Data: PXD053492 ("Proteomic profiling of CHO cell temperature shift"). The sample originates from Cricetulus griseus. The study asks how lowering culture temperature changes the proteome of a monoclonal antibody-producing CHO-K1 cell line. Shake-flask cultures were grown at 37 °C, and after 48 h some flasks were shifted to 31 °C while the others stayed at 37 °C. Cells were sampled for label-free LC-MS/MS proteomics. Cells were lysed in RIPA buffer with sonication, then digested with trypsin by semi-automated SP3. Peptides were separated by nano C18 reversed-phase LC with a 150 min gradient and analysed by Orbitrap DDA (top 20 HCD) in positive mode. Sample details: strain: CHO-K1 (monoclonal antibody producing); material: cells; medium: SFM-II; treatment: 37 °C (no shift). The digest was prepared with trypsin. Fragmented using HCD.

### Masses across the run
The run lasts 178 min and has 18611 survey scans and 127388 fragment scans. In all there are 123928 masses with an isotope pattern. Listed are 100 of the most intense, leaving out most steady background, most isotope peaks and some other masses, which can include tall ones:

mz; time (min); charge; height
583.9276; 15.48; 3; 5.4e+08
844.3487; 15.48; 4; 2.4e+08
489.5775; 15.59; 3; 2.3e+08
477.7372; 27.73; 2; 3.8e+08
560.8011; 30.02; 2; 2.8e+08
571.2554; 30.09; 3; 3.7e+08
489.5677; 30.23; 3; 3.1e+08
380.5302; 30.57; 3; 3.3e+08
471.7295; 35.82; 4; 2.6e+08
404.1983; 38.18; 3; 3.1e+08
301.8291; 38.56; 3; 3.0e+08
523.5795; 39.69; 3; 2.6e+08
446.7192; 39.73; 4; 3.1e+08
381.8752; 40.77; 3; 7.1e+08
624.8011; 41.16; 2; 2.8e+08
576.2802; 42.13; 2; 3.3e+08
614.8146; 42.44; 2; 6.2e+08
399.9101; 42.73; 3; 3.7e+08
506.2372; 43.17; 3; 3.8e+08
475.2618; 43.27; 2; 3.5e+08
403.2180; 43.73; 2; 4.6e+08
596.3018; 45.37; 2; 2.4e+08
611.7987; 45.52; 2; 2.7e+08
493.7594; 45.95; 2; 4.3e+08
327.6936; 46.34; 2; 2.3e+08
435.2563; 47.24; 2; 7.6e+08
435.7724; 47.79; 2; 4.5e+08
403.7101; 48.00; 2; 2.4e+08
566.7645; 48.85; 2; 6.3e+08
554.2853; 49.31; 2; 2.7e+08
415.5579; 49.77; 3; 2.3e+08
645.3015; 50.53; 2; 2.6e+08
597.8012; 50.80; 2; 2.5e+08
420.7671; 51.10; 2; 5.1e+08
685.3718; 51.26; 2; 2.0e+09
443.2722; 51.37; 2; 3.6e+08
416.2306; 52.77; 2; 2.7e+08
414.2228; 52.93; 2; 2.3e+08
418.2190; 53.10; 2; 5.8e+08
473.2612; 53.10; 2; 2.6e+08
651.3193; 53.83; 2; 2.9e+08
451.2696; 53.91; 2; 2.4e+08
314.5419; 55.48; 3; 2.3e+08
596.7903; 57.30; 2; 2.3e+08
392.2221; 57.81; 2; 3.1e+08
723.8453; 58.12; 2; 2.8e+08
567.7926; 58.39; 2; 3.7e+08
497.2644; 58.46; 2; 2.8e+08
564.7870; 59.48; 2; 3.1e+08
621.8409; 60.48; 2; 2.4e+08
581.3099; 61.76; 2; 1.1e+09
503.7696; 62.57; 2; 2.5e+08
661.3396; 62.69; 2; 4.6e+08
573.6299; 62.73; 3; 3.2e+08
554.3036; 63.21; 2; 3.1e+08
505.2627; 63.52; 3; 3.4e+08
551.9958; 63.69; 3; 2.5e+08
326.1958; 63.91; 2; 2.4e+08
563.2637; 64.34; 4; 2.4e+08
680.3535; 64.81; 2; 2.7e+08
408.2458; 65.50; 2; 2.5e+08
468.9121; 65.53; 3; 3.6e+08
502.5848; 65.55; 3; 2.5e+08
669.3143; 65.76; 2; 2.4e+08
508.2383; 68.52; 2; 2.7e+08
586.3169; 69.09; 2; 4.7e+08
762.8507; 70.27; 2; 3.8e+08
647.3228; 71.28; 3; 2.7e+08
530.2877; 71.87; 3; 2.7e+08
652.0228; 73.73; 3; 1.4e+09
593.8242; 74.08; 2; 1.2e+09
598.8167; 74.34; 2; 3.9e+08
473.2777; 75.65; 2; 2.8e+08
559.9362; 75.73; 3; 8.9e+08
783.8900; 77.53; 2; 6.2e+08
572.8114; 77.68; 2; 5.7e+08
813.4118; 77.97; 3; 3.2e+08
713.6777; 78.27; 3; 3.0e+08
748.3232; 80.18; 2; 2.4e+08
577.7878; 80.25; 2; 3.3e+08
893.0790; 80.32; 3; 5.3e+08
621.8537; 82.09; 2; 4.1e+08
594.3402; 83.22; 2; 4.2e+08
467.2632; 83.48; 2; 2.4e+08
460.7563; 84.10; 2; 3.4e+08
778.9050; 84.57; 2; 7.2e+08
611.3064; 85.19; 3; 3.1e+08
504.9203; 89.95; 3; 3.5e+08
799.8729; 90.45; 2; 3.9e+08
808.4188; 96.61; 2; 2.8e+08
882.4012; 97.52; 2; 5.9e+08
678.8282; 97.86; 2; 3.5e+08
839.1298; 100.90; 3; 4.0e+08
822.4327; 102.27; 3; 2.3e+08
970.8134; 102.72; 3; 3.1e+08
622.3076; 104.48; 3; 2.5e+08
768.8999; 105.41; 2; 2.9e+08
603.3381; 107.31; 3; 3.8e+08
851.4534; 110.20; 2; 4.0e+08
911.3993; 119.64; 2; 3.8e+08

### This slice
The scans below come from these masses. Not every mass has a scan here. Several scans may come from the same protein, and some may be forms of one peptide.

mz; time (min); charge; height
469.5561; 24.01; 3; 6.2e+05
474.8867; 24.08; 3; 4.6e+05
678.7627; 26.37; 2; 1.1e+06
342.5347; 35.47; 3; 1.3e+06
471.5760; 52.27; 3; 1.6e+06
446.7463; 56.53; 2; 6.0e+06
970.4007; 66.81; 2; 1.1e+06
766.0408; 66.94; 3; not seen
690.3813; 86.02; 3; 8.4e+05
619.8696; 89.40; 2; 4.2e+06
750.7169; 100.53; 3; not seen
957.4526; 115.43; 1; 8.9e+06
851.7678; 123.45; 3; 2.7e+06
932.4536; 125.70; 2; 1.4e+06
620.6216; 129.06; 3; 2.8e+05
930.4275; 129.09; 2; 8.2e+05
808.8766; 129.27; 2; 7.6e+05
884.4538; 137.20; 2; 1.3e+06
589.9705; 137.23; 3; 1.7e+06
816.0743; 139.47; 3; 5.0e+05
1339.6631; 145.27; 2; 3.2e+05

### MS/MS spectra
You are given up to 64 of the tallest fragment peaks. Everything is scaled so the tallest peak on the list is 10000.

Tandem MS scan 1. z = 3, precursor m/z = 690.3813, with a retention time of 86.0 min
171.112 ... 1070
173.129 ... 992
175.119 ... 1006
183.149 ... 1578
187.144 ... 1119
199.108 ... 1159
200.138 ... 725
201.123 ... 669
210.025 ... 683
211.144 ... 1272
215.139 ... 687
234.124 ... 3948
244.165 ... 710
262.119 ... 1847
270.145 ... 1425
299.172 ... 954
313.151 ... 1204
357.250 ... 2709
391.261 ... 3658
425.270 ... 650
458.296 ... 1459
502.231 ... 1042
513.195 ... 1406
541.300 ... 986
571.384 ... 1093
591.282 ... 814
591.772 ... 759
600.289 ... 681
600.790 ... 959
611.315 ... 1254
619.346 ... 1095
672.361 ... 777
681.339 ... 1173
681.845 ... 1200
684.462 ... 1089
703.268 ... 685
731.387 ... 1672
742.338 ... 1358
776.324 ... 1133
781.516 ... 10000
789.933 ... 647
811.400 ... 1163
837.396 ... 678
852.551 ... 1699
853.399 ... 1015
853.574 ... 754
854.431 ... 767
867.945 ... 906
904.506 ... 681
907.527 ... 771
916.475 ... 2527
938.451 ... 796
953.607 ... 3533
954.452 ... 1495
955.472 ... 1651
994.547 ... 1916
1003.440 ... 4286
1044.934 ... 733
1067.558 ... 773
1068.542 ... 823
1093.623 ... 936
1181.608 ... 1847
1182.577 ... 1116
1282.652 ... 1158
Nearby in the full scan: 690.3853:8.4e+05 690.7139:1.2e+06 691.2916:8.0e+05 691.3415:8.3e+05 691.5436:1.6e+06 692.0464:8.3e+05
Plausible peptides:
  NFTKPQDGDITAPLITPLK (confidence 99%)
From: Deoxynucleoside triphosphate triphosphohydrolase SAMHD1 (A0A8C2M3H4)
Peak assignments: y7+ 781.516 | b9+ 1003.440 | a2+ 234.124 | y7++ 391.261 | y9+ 953.607 | y3+ 357.250 | b2+ 262.119 | y8+ 852.551 | int. PL-CO 183.149 | y4+ 458.296 | int. TAP 270.145 | int. PQDGD 513.195 | int. PL 211.144 | int. TP 199.108 | int. IT-CO 187.144 | y5+ 571.384 | y6+ 684.462 | int. TP-CO 171.112 | b9++ 502.231 | b11-NH3++ 600.790 | int. IT 215.139 | y17++ 904.506 | b11-H2O++ 600.289 | y15++ 789.933

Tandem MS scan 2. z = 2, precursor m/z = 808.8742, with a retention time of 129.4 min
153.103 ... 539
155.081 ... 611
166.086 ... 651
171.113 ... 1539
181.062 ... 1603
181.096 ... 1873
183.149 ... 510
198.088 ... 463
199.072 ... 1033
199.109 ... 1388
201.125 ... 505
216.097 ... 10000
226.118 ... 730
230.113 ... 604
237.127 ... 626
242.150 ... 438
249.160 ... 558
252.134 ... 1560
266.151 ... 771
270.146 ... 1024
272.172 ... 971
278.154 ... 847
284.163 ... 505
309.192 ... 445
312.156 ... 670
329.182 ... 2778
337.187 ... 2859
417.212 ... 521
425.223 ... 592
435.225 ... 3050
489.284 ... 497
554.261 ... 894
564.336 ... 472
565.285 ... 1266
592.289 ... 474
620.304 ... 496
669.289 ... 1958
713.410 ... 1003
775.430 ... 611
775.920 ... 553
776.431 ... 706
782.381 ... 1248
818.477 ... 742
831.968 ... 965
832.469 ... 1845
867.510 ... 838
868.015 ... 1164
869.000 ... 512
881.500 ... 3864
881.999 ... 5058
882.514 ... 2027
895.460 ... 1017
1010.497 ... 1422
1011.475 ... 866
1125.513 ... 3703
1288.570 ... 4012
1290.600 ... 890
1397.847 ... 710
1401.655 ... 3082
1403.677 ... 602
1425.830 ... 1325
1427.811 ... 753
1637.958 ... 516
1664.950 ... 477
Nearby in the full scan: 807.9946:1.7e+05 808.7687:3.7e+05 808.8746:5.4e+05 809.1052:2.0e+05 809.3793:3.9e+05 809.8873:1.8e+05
Plausible peptides:
  SQLYDDLIDEFMK (confidence 99%)
From: Malic enzyme (Me2, A0A9J7FCB0)
Peak assignments: b2+ 216.097 | y10+ 1288.570 | y9+ 1125.513 | y11+ 1401.655 | b3+ 329.182 | y5+ 669.289 | y8+ 1010.497 | y6+ 782.381 | b2-NH3+ 199.072 | y7+ 895.460 | y4+ 554.261 | y2+ 278.154 | b3-NH3+ 312.156 | y3+ 425.223 | b2-H2O+ 198.088

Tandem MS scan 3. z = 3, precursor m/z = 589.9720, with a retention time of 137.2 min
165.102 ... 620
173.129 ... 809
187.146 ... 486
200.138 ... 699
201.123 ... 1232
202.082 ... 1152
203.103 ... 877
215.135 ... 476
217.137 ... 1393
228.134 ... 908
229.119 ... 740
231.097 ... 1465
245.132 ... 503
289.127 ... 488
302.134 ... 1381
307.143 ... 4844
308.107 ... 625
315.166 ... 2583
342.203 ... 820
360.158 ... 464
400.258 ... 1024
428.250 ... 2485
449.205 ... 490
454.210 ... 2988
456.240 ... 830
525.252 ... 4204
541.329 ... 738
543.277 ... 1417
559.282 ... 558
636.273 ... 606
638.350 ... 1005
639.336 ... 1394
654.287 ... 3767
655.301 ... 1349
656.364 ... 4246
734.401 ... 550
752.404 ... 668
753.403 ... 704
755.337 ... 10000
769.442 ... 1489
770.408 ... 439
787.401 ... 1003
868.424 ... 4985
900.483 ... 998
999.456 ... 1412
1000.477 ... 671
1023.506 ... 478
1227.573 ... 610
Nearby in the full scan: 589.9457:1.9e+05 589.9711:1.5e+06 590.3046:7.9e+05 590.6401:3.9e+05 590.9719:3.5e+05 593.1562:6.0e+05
Plausible peptides:
  ISNLIDIMITEAFC[Carbamidomethyl]K (confidence 99%)
From: Deoxynucleoside triphosphate triphosphohydrolase SAMHD1 (A0A8C2M3H4)
Peak assignments: y6+ 755.337 | y7+ 868.424 | y2+ 307.143 | b6+ 656.364 | y4+ 525.252 | y5+ 654.287 | y3+ 454.210 | b3+ 315.166 | b4+ 428.250 | b7+ 769.442 | int. TE 231.097 | y8+ 999.456 | b6-NH3+ 639.336 | int. IM-CO 217.137 | int. TEA 302.134 | b2+ 201.123 | int. SN 202.082 | b6-H2O+ 638.350 | b8+ 900.483 | int. NL 228.134 | int. TE-CO 203.103 | int. LID 342.203 | a2+ 173.129 | int. ID 229.119 | b5+ 541.329 | int. NL-CO 200.138 | int. FC[Carbamidomethyl] 308.107 | y10+ 1227.573 | y5-H2O+ 636.273 | int. IM 245.132 | int. TEAF 449.205 | int. DIM 360.158

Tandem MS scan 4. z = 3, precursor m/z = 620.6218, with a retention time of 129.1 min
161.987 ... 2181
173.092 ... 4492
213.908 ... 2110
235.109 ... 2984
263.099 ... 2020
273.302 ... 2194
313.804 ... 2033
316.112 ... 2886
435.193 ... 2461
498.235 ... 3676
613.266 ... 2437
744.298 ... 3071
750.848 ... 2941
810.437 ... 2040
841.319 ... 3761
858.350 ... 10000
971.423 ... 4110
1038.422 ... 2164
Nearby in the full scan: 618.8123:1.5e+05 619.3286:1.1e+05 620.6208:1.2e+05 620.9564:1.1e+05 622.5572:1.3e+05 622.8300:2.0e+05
Plausible peptides:
  AEDFIVDVINMDYGMK (confidence 90%)
From: Deoxynucleoside triphosphate triphosphohydrolase SAMHD1 (A0A8C2M3H4)
Peak assignments: y7+ 858.350 | a2+ 173.092 | y8+ 971.423 | y7-NH3+ 841.319 | y4+ 498.235 | y6+ 744.298 | b3+ 316.112 | y5+ 613.266 | int. DF 263.099

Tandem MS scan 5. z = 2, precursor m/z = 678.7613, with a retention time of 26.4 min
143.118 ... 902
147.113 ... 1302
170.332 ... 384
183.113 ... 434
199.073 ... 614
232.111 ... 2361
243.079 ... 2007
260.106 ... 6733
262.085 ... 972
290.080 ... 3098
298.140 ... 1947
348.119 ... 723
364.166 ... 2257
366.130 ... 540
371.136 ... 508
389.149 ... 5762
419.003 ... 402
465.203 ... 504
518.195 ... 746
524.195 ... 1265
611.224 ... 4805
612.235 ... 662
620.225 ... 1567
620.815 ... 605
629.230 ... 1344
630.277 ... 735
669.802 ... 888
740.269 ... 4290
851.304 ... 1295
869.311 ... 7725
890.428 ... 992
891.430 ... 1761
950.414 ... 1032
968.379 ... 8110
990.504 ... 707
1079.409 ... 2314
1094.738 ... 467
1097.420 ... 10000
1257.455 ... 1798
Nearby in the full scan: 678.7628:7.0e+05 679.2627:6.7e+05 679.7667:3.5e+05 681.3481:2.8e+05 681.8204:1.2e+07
Plausible peptides:
  VC[Carbamidomethyl]EVEESC[Carbamidomethyl]GC[Carbamidomethyl]K (confidence 99%)
From: Deoxynucleoside triphosphate triphosphohydrolase SAMHD1 (A0A8C2M3H4)
Peak assignments: y9+ 1097.420 | y8+ 968.379 | y7+ 869.311 | b2+ 260.106 | b3+ 389.149 | y5+ 611.224 | y6+ 740.269 | int. C[Carbamidomethyl]E 290.080 | a2+ 232.111 | y9-H2O+ 1079.409 | y3+ 364.166 | y10+ 1257.455 | y10-H2O++ 620.225 | y10++ 629.230 | y1+ 147.113 | y7-H2O+ 851.304 | y4+ 524.195 | int. C[Carbamidomethyl]E-CO 262.085 | int. C[Carbamidomethyl]EVE 518.195 | b3-H2O+ 371.136

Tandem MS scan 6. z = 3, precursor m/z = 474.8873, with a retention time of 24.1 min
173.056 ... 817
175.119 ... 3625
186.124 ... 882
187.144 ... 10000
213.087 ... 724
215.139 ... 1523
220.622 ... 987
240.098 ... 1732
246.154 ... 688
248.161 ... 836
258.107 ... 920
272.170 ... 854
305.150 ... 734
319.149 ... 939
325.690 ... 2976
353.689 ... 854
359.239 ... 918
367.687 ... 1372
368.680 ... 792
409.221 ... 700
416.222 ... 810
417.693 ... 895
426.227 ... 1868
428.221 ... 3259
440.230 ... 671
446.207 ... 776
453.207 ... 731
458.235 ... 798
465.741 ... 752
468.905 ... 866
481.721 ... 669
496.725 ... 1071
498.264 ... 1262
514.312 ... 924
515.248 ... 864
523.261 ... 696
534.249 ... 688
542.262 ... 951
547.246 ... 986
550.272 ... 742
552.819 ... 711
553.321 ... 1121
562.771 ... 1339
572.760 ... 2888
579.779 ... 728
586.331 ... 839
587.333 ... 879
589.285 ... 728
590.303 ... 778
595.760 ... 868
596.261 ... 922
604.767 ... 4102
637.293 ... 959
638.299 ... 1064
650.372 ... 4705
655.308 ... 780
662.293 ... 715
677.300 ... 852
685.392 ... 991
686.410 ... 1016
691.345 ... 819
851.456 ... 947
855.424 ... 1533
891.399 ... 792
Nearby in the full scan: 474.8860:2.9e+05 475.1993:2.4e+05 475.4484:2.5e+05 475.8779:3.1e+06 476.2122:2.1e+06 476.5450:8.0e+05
Plausible peptides:
  TLDTTGHM[Oxidation]SSQTK (confidence 99%)
From: Carnitine O-palmitoyltransferase 1, liver isoform (Cpt1a, A0A8C2QKQ4)
Peak assignments: a2+ 187.144 | y11++ 604.767 | b2+ 215.139 | y9++ 496.725 | y10++ 547.246 | y11-NH3++ 596.261 | y7++ 417.693 | y11-H2O++ 595.760 | y2+ 248.161 | y8+ 891.399 | y8++ 446.207 | b6+ 589.285

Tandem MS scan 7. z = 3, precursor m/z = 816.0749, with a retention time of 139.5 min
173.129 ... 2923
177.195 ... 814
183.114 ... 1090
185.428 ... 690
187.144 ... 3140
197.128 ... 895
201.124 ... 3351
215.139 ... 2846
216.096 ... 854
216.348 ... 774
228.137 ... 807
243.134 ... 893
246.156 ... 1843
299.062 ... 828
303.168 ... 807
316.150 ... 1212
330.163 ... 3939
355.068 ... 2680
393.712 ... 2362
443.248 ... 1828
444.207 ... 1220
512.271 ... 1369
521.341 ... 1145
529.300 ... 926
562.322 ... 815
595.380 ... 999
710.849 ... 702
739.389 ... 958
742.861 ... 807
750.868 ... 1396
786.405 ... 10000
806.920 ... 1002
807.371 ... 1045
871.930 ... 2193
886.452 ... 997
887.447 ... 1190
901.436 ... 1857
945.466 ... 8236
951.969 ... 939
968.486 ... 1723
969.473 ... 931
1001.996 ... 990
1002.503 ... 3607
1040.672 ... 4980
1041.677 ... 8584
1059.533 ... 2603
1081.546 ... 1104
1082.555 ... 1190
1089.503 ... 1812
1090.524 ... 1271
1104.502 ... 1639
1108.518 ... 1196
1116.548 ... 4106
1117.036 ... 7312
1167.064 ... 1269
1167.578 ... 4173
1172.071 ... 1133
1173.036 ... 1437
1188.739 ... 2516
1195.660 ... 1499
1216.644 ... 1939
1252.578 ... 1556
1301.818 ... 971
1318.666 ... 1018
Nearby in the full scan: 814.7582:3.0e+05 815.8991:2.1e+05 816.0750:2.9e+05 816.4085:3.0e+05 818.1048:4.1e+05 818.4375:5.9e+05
Plausible peptides:
  LTDNIFLEILYSTDPNLSEAR and a sodium ion in place of a proton (+21.982 Da), position not fixed by the fragments (confidence 90%)
From: Deoxynucleoside triphosphate triphosphohydrolase SAMHD1 (A0A8C2M3H4)
Peak assignments: y7+ 786.405 | y16++ 945.466 | y19++ 1116.548 | b3+ 330.163 | y9+ 1002.503 | int. LS 201.124 | a2+ 187.144 | int. LS-CO 173.129 | b2+ 215.139 | y7++ 393.712 | y15++ 871.930 | y8+ 901.436 | y2+ 246.156 | y10+ 1089.503 | b8+ 968.486 | y11+ 1252.578 | y20++ 1167.064 | b4+ 444.207 | b9+ isotope 1082.555 | b9+ 1081.546 | int. LS-H2O 183.114 | y17++ 1001.996 | b2-H2O+ 197.128

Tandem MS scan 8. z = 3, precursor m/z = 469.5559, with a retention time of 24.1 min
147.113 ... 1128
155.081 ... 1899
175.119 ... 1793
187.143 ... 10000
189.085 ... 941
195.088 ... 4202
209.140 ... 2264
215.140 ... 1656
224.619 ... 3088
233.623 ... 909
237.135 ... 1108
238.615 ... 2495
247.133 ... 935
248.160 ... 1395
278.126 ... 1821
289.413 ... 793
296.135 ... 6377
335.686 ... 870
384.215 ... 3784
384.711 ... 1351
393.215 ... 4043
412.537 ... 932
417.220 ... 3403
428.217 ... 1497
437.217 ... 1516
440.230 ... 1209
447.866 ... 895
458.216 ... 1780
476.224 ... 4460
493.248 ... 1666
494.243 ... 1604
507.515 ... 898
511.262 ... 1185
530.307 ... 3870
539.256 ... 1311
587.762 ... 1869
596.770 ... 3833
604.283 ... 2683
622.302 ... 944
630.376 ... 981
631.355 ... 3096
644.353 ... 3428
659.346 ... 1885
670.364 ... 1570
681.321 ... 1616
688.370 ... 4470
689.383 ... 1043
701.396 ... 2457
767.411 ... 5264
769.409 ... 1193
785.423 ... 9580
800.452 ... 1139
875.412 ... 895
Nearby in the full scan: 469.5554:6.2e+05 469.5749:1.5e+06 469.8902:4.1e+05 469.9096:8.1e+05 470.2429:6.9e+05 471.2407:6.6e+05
Against scan 6, this peptide measures about 15.99 Da lighter. Shared peaks include scan 6's b2+ and y2+. Shifted by that mass, divided by the ion's charge: scan 6's y8+ to 875.412, y10++ to 539.256, y11++ to 596.770.
Plausible peptides:
  TLDTTGHMSSQTK (confidence 99%)
From: Carnitine O-palmitoyltransferase 1, liver isoform (Cpt1a, A0A8C2QKQ4)
Peak assignments: a2+ 187.143 | y11++ 596.770 | y11-H2O++ 587.762 | b2+ 215.140 | y6+ 681.321 | y2+ 248.160 | y10++ 539.256 | y1+ 147.113 | y8+ 875.412
Likely co-fragmented peptide: GHTPTQPGTLNQR, 3+, precursor 469.58. Ions: y1+ 175.119 | b2+ 195.088 | b3+ 296.135 | y3+ 417.220 | y4+ 530.307 | y5+ 631.355 | y6+ 688.370 | y7+ 785.423

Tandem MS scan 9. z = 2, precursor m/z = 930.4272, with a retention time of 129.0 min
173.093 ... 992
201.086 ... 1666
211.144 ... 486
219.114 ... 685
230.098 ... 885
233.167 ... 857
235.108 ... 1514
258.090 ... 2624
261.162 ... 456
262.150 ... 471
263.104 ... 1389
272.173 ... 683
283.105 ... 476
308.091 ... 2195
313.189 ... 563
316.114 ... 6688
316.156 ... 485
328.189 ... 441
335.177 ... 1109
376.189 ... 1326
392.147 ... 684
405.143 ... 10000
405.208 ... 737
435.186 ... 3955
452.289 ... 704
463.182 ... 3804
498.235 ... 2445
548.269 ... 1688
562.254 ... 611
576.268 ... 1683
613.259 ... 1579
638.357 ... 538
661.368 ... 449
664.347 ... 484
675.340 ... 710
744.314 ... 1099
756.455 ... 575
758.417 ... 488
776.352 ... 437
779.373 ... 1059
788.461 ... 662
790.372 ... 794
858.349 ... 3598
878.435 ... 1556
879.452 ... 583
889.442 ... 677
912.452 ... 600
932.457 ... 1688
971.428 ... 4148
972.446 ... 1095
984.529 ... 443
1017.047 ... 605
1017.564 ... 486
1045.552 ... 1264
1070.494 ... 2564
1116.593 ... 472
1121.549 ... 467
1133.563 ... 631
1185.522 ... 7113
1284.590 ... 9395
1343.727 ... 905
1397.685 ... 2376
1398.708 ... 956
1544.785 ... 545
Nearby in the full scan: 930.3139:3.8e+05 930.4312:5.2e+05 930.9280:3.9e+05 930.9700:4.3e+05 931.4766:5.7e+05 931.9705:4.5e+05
Same neutral mass as scan 4, at another charge and at about the same time. The peaks in common include that scan's b3+, y4+, y5+, y6+, y7+ and y8+.
Plausible peptides:
  AEDFIVDVINMDYGMK (confidence 99%)
From: Deoxynucleoside triphosphate triphosphohydrolase SAMHD1 (A0A8C2M3H4)
Peak assignments: y11+ 1284.590 | y10+ 1185.522 | b3+ 316.114 | y8+ 971.428 | a4+ 435.186 | b4+ 463.182 | y7+ 858.349 | y9+ 1070.494 | y4+ 498.235 | y12+ 1397.685 | a5+ 548.269 | b5+ 576.268 | b2+ 201.086 | y5+ 613.259 | int. DF-CO 235.108 | int. DF 263.104 | int. DFI 376.189 | y3+ 335.177 | y6+ 744.314 | a2+ 173.093 | int. FI-CO 233.167 | b7+ 790.372 | b6+ 675.340 | int. EDF 392.147 | b8+ 889.442 | int. FI 261.162 | int. IVD 328.189

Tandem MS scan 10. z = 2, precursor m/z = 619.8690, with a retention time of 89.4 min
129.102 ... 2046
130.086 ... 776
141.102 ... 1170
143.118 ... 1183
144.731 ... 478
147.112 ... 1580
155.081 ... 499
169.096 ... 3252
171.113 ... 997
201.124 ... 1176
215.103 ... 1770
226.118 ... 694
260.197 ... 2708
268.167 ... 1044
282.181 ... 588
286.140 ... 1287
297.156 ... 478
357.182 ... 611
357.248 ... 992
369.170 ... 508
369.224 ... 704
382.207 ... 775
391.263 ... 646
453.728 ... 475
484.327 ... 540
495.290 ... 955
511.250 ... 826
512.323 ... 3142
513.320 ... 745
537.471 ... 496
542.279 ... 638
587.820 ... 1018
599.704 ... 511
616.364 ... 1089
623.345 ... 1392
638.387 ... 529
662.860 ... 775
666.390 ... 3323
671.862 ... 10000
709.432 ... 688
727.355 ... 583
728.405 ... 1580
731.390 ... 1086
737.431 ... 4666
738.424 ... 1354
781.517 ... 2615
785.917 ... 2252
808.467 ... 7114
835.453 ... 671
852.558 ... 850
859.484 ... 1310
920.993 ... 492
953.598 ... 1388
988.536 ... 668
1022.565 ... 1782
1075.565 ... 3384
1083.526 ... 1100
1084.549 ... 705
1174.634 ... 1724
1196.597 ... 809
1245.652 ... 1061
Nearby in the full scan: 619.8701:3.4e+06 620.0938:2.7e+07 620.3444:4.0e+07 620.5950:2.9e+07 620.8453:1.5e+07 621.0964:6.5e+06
Against scan 1, this peptide measures about 830.40 Da lighter. Recurring here: that scan's y3+, y7+, y7++, y8+ and y9+.
Plausible peptides:
  GDITAPLITPLK (confidence 90%)
From: Deoxynucleoside triphosphate triphosphohydrolase SAMHD1 (A0A8C2M3H4)
Peak assignments: y2+ 260.197 | y7+ 781.517 | y1-H2O+ 129.102 | y1+ 147.112 | y9+ 953.598 | b3+ 286.140 | y3+ 357.248 | y8+ 852.558 | y1-NH3+ 130.086 | y7++ 391.263

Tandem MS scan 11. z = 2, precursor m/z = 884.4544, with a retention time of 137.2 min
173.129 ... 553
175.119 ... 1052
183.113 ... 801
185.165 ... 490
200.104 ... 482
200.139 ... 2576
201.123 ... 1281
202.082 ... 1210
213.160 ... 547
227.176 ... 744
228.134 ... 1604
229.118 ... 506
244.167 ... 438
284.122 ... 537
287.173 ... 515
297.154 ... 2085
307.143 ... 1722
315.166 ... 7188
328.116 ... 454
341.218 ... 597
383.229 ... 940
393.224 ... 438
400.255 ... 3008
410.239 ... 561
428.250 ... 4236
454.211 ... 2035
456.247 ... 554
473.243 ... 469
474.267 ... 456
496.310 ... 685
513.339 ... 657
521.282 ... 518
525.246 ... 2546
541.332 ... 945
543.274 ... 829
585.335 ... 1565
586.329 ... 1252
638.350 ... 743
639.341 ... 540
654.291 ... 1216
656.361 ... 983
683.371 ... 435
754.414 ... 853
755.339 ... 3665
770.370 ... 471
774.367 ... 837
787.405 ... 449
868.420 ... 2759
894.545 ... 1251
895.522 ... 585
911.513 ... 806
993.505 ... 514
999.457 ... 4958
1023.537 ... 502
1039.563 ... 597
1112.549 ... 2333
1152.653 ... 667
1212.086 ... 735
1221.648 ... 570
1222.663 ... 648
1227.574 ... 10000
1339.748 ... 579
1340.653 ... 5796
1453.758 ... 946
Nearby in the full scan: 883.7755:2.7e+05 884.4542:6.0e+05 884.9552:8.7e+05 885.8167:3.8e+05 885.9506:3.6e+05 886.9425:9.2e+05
The same neutral mass as scan 3, in a different charge state and at about the same time. Recurring here: scan 3's y2+, y3+, y4+, y5+, y6+, y7+, y8+ and y10+.
Plausible peptides:
  ISNLIDIMITEAFC[Carbamidomethyl]K (confidence 99%)
From: Deoxynucleoside triphosphate triphosphohydrolase SAMHD1 (A0A8C2M3H4)
Peak assignments: y10+ 1227.574 | b3+ 315.166 | y11+ 1340.653 | y8+ 999.457 | b4+ 428.250 | y6+ 755.339 | a4+ 400.255 | y7+ 868.420 | int. NL-CO 200.139 | y4+ 525.246 | y9+ 1112.549 | b3-H2O+ 297.154 | y3+ 454.211 | y2+ 307.143 | int. NL 228.134 | b2+ 201.123 | y5+ 654.291 | int. SN 202.082 | b6+ 656.361 | b5+ 541.332 | b2-H2O+ 183.113 | int. LI 227.176 | b6-H2O+ 638.350 | a5+ 513.339 | int. NLI 341.218 | b4-H2O+ 410.239 | int. NLID 456.247 | a2+ 173.129 | a3+ 287.173 | int. ID 229.118 | int. IDIM 473.243

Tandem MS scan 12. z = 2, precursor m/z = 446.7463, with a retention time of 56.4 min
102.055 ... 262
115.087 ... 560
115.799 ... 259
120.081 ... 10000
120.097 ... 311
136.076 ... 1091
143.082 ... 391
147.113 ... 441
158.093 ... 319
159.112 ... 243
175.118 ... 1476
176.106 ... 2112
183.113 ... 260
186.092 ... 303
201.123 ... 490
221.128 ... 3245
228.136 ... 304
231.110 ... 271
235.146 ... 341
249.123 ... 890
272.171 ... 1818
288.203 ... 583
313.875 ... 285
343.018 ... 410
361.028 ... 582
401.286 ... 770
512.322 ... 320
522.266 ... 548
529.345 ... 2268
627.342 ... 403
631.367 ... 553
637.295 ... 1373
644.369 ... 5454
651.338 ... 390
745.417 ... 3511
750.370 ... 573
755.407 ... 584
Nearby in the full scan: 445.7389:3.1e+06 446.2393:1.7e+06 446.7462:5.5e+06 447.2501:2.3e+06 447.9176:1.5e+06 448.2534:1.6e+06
Plausible peptides:
  FTDQLIR (confidence 99%)
From: Deoxynucleoside triphosphate triphosphohydrolase SAMHD1 (A0A8C2M3H4)
Peak assignments: immonium F 120.081 | y5+ 644.369 | y6+ 745.417 | a2+ 221.128 | y4+ 529.345 | y1+ 175.118 | b2+ 249.123 | y3+ 401.286 | y2+ 288.203 | y5-NH3+ 627.342 | y4-NH3+ 512.322 | y1-NH3+ 158.093 | b2-H2O+ 231.110

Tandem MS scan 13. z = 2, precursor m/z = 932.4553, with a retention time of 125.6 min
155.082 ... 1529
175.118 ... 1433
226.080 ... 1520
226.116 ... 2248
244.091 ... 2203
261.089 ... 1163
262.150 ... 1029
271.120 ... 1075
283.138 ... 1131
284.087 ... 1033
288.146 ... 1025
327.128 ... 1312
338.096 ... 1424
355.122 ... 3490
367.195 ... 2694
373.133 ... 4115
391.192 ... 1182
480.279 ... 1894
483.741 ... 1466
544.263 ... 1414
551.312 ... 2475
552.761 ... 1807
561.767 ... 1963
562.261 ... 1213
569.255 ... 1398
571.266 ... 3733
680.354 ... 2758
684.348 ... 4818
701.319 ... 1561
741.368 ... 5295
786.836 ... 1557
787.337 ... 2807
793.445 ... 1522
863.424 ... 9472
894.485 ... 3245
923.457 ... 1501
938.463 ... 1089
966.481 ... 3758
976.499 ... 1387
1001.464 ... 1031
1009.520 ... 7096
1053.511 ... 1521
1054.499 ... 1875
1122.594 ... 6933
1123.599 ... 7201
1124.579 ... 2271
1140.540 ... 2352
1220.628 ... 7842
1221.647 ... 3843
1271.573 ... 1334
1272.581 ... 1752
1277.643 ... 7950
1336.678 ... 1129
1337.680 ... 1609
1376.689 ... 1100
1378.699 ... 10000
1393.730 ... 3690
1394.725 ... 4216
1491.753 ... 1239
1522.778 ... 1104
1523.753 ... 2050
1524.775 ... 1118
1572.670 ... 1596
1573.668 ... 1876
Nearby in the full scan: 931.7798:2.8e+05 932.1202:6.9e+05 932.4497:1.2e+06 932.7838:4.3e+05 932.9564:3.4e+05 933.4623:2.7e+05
Plausible peptides:
  ENEITGPFLPFLDESR (confidence 99%)
From: Deoxynucleoside triphosphate triphosphohydrolase SAMHD1 (A0A8C2M3H4)
Peak assignments: y12+ 1378.699 | y7+ 863.424 | y11+ 1277.643 | y10+ 1220.628 | b3+ 373.133 | b3-H2O+ 355.122 | b2+ 244.091 | b2-H2O+ 226.080 | precursor-H2O++ 923.457 | y1+ 175.118 | b5-H2O+ 569.255 | y8+ 976.499 | y3+ 391.192 | y2+ 262.150
Likely co-fragmented peptide: MRGPELGPQSSMEGDVLDTLEALGYK, 3+, precursor 931.78. Ions: b2+ 288.146 | y3+ 367.195 | y4+ 480.279 | y5+ 551.312 | b5+ 571.266 | y6+ 680.354 | b6+ 684.348 | b7+ 741.368 | y7+ 793.445 | y8+ 894.485 | b9+ 966.481 | y9+ 1009.520 | b10+ 1053.511 | y10+ 1122.594 | b11+ 1140.540 | b12+ 1271.573 | b15+ 1572.670

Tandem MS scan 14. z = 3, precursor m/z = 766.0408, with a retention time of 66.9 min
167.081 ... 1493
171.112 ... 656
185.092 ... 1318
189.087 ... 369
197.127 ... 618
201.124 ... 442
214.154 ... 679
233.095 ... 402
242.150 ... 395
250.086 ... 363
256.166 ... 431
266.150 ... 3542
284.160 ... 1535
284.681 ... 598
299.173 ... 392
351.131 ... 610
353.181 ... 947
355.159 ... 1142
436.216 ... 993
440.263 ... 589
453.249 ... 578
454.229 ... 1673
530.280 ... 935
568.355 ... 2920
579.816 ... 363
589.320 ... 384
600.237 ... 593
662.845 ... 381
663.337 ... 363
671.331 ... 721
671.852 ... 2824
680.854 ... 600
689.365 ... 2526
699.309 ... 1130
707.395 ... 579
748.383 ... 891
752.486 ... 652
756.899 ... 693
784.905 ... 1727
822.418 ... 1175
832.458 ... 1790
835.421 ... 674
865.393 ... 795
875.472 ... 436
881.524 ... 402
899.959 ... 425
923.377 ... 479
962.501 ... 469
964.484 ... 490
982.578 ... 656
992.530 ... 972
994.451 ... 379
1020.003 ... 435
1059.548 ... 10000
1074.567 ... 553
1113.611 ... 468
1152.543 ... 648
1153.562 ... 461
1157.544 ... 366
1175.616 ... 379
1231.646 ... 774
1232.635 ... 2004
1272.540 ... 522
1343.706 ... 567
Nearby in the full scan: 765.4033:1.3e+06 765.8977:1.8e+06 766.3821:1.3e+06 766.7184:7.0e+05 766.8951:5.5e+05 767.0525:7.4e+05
Plausible peptides:
  GLKPLSTC[Carbamidomethyl]GTEC[Carbamidomethyl]GLDSTASLTK (confidence 60%)
From: Aftiphilin isoform X2 (Aftph, A0A9J7KEX4), if the peptide is right
Peak assignments: y8+ 822.418 | y10+ 992.530 | b2+ 171.112 | y11+ 1152.543 | y7+ 707.395

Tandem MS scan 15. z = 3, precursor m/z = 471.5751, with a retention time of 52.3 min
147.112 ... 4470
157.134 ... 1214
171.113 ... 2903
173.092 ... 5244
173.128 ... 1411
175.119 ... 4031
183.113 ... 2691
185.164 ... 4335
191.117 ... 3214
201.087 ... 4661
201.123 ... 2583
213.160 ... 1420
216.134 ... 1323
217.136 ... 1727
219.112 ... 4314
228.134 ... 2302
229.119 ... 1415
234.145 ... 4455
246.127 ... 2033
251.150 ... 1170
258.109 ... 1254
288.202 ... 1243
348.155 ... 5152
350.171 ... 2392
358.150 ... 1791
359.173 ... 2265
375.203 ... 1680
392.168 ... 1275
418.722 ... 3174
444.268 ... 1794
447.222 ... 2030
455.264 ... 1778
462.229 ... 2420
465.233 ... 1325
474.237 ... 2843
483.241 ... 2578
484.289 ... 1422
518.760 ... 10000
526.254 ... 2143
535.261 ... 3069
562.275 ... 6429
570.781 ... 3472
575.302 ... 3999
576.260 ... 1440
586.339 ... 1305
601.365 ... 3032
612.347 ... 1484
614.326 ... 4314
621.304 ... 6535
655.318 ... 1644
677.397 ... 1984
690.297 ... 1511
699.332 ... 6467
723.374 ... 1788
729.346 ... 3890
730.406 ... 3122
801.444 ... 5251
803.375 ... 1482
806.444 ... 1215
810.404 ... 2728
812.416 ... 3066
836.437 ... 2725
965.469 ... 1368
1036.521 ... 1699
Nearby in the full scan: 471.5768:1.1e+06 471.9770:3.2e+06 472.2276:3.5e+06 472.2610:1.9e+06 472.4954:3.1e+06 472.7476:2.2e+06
Plausible peptides:
  GITAEQLHGLGC[Carbamidomethyl]R picked at isotope +1 (confidence 99%)
From: Queuine tRNA-ribosyltransferase catalytic subunit 1 (Qtrt1, A0A8C2L9L8)
Peak assignments: y11++ 621.304 | y6+ 699.332 | y5+ 562.275 | y1+ 175.119 | y10++ 570.781 | y9++ 535.261 | y7+ 812.416 | b2+ 171.113 | y8-NH3++ 462.229 | y6++ 350.171 | int. GLG 228.134 | y9-H2O++ 526.254 | precursor-H2O+++ 465.233 | y3+ 392.168

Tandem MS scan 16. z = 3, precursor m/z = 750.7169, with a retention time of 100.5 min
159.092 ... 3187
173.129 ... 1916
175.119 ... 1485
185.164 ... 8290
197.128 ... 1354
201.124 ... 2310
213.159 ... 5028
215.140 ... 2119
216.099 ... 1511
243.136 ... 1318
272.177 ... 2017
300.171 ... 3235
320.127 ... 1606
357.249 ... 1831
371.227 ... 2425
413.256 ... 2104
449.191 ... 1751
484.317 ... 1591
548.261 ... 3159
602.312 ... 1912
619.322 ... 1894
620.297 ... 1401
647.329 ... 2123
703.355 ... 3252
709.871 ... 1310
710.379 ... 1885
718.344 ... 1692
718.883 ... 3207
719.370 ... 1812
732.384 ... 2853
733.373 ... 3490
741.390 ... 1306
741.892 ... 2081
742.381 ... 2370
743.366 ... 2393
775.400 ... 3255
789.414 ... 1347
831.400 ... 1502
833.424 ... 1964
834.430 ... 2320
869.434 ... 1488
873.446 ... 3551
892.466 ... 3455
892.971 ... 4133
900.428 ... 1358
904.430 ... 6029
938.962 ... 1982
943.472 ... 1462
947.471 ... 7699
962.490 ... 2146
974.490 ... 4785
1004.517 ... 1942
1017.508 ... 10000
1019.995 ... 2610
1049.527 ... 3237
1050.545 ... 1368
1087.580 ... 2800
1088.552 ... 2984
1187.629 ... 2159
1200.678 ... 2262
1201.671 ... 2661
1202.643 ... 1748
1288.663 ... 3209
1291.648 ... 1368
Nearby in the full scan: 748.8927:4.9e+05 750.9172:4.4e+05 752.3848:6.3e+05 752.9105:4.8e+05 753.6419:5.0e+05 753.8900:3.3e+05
Plausible peptides:
  KNMIAC[Carbamidomethyl]IQELSQSQVELMK (confidence 60%)
From: Deoxynucleoside triphosphate triphosphohydrolase SAMHD1 (A0A8C2M3H4), if the peptide is right
Peak assignments: y15-H2O++ 873.446 | y9+ 1049.527 | b11+ 1288.663 | b13-H2O++ 743.366 | y7+ 834.430 | y8+ 962.490 | y16++ 938.962 | y17++ 1004.517 | y5-NH3+ 602.312 | b6+ 718.344 | y11+ 1291.648

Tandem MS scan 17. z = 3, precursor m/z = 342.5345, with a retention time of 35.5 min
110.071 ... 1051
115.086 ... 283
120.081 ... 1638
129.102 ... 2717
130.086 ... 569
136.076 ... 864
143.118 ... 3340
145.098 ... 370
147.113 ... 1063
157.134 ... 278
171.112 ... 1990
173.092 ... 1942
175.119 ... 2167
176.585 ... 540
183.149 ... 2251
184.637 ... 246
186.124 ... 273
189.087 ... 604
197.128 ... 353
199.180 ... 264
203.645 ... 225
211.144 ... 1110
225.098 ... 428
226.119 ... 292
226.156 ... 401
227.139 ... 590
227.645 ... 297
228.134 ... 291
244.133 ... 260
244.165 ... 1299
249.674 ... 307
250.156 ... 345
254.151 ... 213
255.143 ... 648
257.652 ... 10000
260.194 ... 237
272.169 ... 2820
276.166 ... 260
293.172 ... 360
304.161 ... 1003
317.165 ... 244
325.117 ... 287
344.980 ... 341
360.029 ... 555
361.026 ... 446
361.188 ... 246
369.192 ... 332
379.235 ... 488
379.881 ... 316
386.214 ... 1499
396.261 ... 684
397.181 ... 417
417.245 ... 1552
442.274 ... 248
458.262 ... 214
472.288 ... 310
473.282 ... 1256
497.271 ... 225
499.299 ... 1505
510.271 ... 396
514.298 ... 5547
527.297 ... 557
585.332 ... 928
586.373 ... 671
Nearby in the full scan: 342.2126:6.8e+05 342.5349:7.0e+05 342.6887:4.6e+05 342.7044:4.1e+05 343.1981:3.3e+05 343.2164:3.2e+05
Plausible peptides:
  GKPLMLNPR (confidence 99%)
From: Malic enzyme (Me2, A0A9J7FCB0)
Peak assignments: y2+ 272.169 | y1+ 175.119 | y4+ 499.299 | y3+ 386.214 | b4+ 396.261 | y2-NH3+ 255.143 | b5+ 527.297 | b4-NH3+ 379.235 | b5-NH3+ 510.271 | y4++ 250.156 | y3-NH3+ 369.192 | b2+ 186.124

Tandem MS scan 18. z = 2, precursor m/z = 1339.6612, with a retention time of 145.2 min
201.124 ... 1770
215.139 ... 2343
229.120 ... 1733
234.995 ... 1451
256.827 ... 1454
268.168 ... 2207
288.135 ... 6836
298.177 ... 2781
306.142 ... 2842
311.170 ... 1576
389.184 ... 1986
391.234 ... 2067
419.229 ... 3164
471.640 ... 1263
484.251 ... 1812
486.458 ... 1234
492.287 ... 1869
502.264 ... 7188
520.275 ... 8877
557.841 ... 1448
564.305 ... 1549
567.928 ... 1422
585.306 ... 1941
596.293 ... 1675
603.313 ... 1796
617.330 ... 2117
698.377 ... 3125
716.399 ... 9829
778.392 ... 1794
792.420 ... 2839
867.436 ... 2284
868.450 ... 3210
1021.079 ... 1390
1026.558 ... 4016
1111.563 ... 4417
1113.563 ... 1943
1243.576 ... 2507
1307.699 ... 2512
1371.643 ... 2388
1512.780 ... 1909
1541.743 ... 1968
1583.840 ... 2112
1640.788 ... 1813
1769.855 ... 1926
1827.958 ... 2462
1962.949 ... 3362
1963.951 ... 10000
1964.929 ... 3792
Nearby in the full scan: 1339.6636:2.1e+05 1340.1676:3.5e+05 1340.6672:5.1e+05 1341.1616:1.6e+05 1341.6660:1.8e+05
Plausible peptides: none found

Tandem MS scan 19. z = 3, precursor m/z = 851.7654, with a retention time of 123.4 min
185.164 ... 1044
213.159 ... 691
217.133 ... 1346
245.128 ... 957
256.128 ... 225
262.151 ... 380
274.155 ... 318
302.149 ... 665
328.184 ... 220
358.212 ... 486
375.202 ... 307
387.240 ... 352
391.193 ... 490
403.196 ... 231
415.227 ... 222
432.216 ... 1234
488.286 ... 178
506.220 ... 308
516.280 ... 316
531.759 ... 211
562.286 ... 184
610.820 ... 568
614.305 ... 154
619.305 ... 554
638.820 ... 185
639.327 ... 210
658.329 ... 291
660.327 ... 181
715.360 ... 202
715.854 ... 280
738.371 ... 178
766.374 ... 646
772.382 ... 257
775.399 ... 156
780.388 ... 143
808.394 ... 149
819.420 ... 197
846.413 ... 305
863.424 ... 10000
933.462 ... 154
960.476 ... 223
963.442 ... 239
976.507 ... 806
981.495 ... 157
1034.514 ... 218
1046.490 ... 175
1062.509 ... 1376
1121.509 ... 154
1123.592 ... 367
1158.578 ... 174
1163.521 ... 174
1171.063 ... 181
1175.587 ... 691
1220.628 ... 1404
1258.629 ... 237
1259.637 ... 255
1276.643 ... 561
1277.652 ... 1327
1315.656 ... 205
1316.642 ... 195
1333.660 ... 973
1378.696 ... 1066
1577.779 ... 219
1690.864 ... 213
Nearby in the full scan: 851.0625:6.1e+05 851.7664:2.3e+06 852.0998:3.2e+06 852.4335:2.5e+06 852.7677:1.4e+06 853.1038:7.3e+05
Compared with scan 13, this peptide measures about 689.38 Da heavier. Shared peaks include that scan's y2+, y3+, y7+, y8+, y10+, y11+ and y12+. Moved by the same mass: scan 13's b2+ to 933.462 (b8+ here), b3+ to 1062.509 (b9+ here).
Plausible peptides:
  VLDSFKENEITGPFLPFLDESR (confidence 99%)
From: Deoxynucleoside triphosphate triphosphohydrolase SAMHD1 (A0A8C2M3H4)
Peak assignments: y7+ 863.424 | y10+ 1220.628 | b9+ 1062.509 | y11+ 1277.652 | y7++ 432.216 | y12+ 1378.696 | a2+ 185.164 | b12+ 1333.660 | y2-NH3+ 245.128 | y8+ 976.507 | b2+ 213.159 | b10+ 1175.587 | int. GPF 302.149 | y6+ 766.374 | y10++ 610.820 | b11+ 1276.643 | y5+ 619.305 | y3+ 391.193 | int. PFL 358.212 | y2+ 262.151 | y4+ 506.220 | b12-H2O++ 658.329 | b13++ 715.854 | b11-H2O+ isotope 1259.637 | b11-H2O+ 1258.629 | int. TGPF 403.196 | int. TGP 256.128 | b3+ 328.184 | b14+ 1577.779 | a9+ 1034.514 | b15+ 1690.864 | b9++ 531.759 | y11++ 639.327 | b12-H2O+ 1315.656 | b7+ 819.420 | b12-NH3+ 1316.642 | b11++ 638.820 | b5+ 562.286 | y20++ 1171.063 | b10-NH3+ 1158.578 | b8+ 933.462 | b14-H2O++ 780.388

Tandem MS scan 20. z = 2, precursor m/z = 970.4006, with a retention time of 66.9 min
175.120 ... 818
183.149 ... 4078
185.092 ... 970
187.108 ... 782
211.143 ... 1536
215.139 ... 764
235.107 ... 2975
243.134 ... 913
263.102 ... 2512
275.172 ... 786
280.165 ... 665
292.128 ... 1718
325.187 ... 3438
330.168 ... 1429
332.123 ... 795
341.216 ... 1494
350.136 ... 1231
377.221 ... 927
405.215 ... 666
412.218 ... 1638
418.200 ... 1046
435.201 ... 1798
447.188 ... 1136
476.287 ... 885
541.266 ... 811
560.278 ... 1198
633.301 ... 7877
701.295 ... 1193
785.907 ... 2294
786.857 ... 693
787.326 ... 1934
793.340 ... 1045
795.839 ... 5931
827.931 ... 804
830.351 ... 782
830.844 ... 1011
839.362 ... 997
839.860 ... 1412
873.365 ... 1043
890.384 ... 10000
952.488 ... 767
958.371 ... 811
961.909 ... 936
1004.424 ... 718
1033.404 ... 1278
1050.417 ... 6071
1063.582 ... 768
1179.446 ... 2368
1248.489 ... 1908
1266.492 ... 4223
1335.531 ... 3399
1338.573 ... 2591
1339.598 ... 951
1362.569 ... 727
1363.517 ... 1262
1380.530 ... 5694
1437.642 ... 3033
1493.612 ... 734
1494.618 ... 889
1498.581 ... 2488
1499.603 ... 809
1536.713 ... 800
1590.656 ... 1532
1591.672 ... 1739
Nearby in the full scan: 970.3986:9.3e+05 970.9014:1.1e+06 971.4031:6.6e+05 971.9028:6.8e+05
Plausible peptides:
  DFSPINSEC[Carbamidomethyl]PC[Carbamidomethyl]PTC[Carbamidomethyl]QK (confidence 99%)
From: Queuine tRNA-ribosyltransferase catalytic subunit 1 (Qtrt1, A0A8C2L9L8)
Peak assignments: b8+ 890.384 | y5+ 633.301 | b9+ 1050.417 | y13++ 795.839 | y11+ 1380.530 | y10+ 1266.492 | int. PI-CO 183.149 | int. PIN 325.187 | a2+ 235.107 | b2+ 263.102 | y9+ 1179.446 | y13-NH3++ 787.326 | y10-H2O+ 1248.489 | y3+ 435.201 | y13+ isotope 1591.672 | int. SPIN 412.218 | int. PI 211.143 | y13+ 1590.656 | y14++ isotope 839.860 | b9-NH3+ 1033.404 | y11-NH3+ 1363.517 | b3+ 350.136 | b5+ 560.278 | int. PINSEC[Carbamidomethyl] 701.295 | b4+ 447.188 | y6+ 793.340 | b8-NH3+ 873.365 | y14-NH3++ 830.844 | y14++ 839.362 | int. SP 185.092 | y12+ isotope 1494.618 | b3-H2O+ 332.123 | y2+ 275.172 | y14-H2O++ 830.351 | y12+ 1493.612

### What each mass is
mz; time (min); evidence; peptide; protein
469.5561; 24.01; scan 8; TLDTTGHMSSQTK; Cpt1a
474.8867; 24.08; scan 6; TLDTTGHM[Oxidation]SSQTK; Cpt1a
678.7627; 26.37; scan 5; VC[Carbamidomethyl]EVEESC[Carbamidomethyl]GC[Carbamidomethyl]K; Deoxynucleoside triphosphate triphosphohydrolase SAMHD1 (A0A8C2M3H4)
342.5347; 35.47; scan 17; GKPLMLNPR; Me2
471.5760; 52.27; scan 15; GITAEQLHGLGC[Carbamidomethyl]R picked at isotope +1; Qtrt1
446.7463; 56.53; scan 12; FTDQLIR; Deoxynucleoside triphosphate triphosphohydrolase SAMHD1 (A0A8C2M3H4)
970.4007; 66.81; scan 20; DFSPINSEC[Carbamidomethyl]PC[Carbamidomethyl]PTC[Carbamidomethyl]QK; Qtrt1
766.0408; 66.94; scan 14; GLKPLSTC[Carbamidomethyl]GTEC[Carbamidomethyl]GLDSTASLTK (uncertain); Aftph, if the peptide is right
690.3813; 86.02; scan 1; NFTKPQDGDITAPLITPLK; Deoxynucleoside triphosphate triphosphohydrolase SAMHD1 (A0A8C2M3H4)
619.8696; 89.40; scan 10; GDITAPLITPLK; Deoxynucleoside triphosphate triphosphohydrolase SAMHD1 (A0A8C2M3H4)
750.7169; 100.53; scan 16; KNMIAC[Carbamidomethyl]IQELSQSQVELMK (uncertain); Deoxynucleoside triphosphate triphosphohydrolase SAMHD1 (A0A8C2M3H4), if the peptide is right
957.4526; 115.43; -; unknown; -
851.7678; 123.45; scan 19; VLDSFKENEITGPFLPFLDESR; Deoxynucleoside triphosphate triphosphohydrolase SAMHD1 (A0A8C2M3H4)
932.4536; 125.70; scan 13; ENEITGPFLPFLDESR; Deoxynucleoside triphosphate triphosphohydrolase SAMHD1 (A0A8C2M3H4)
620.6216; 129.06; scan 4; AEDFIVDVINMDYGMK; Deoxynucleoside triphosphate triphosphohydrolase SAMHD1 (A0A8C2M3H4)
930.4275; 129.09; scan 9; AEDFIVDVINMDYGMK; Deoxynucleoside triphosphate triphosphohydrolase SAMHD1 (A0A8C2M3H4)
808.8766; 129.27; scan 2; SQLYDDLIDEFMK; Me2
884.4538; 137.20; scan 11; ISNLIDIMITEAFC[Carbamidomethyl]K; Deoxynucleoside triphosphate triphosphohydrolase SAMHD1 (A0A8C2M3H4)
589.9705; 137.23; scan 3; ISNLIDIMITEAFC[Carbamidomethyl]K; Deoxynucleoside triphosphate triphosphohydrolase SAMHD1 (A0A8C2M3H4)
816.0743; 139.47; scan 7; LTDNIFLEILYSTDPNLSEAR with a sodium ion in place of a proton (+21.982 Da); the site is not settled; Deoxynucleoside triphosphate triphosphohydrolase SAMHD1 (A0A8C2M3H4)
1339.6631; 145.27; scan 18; unknown; -

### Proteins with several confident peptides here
- Scans 1, 3, 4, 5, 7, 9, 10, 11, 12, 13 and 19: 9 peptides of Deoxynucleoside triphosphate triphosphohydrolase SAMHD1 (A0A8C2M3H4). These scans cover residues 100-121, 376-386, 419-433, 463-483, 536-551, 586-592 and 618-636 of its 657 residues. Scan 16 may belong here too.
- Scans 2 and 17: 2 peptides of Malic enzyme (Me2, A0A9J7FCB0). These scans cover residues 107-115 and 310-322 of its 666 residues.
- Scans 15 and 20: 2 peptides of Queuine tRNA-ribosyltransferase catalytic subunit 1 (Qtrt1, A0A8C2L9L8). These scans cover residues 73-85 and 326-341 of its 420 residues.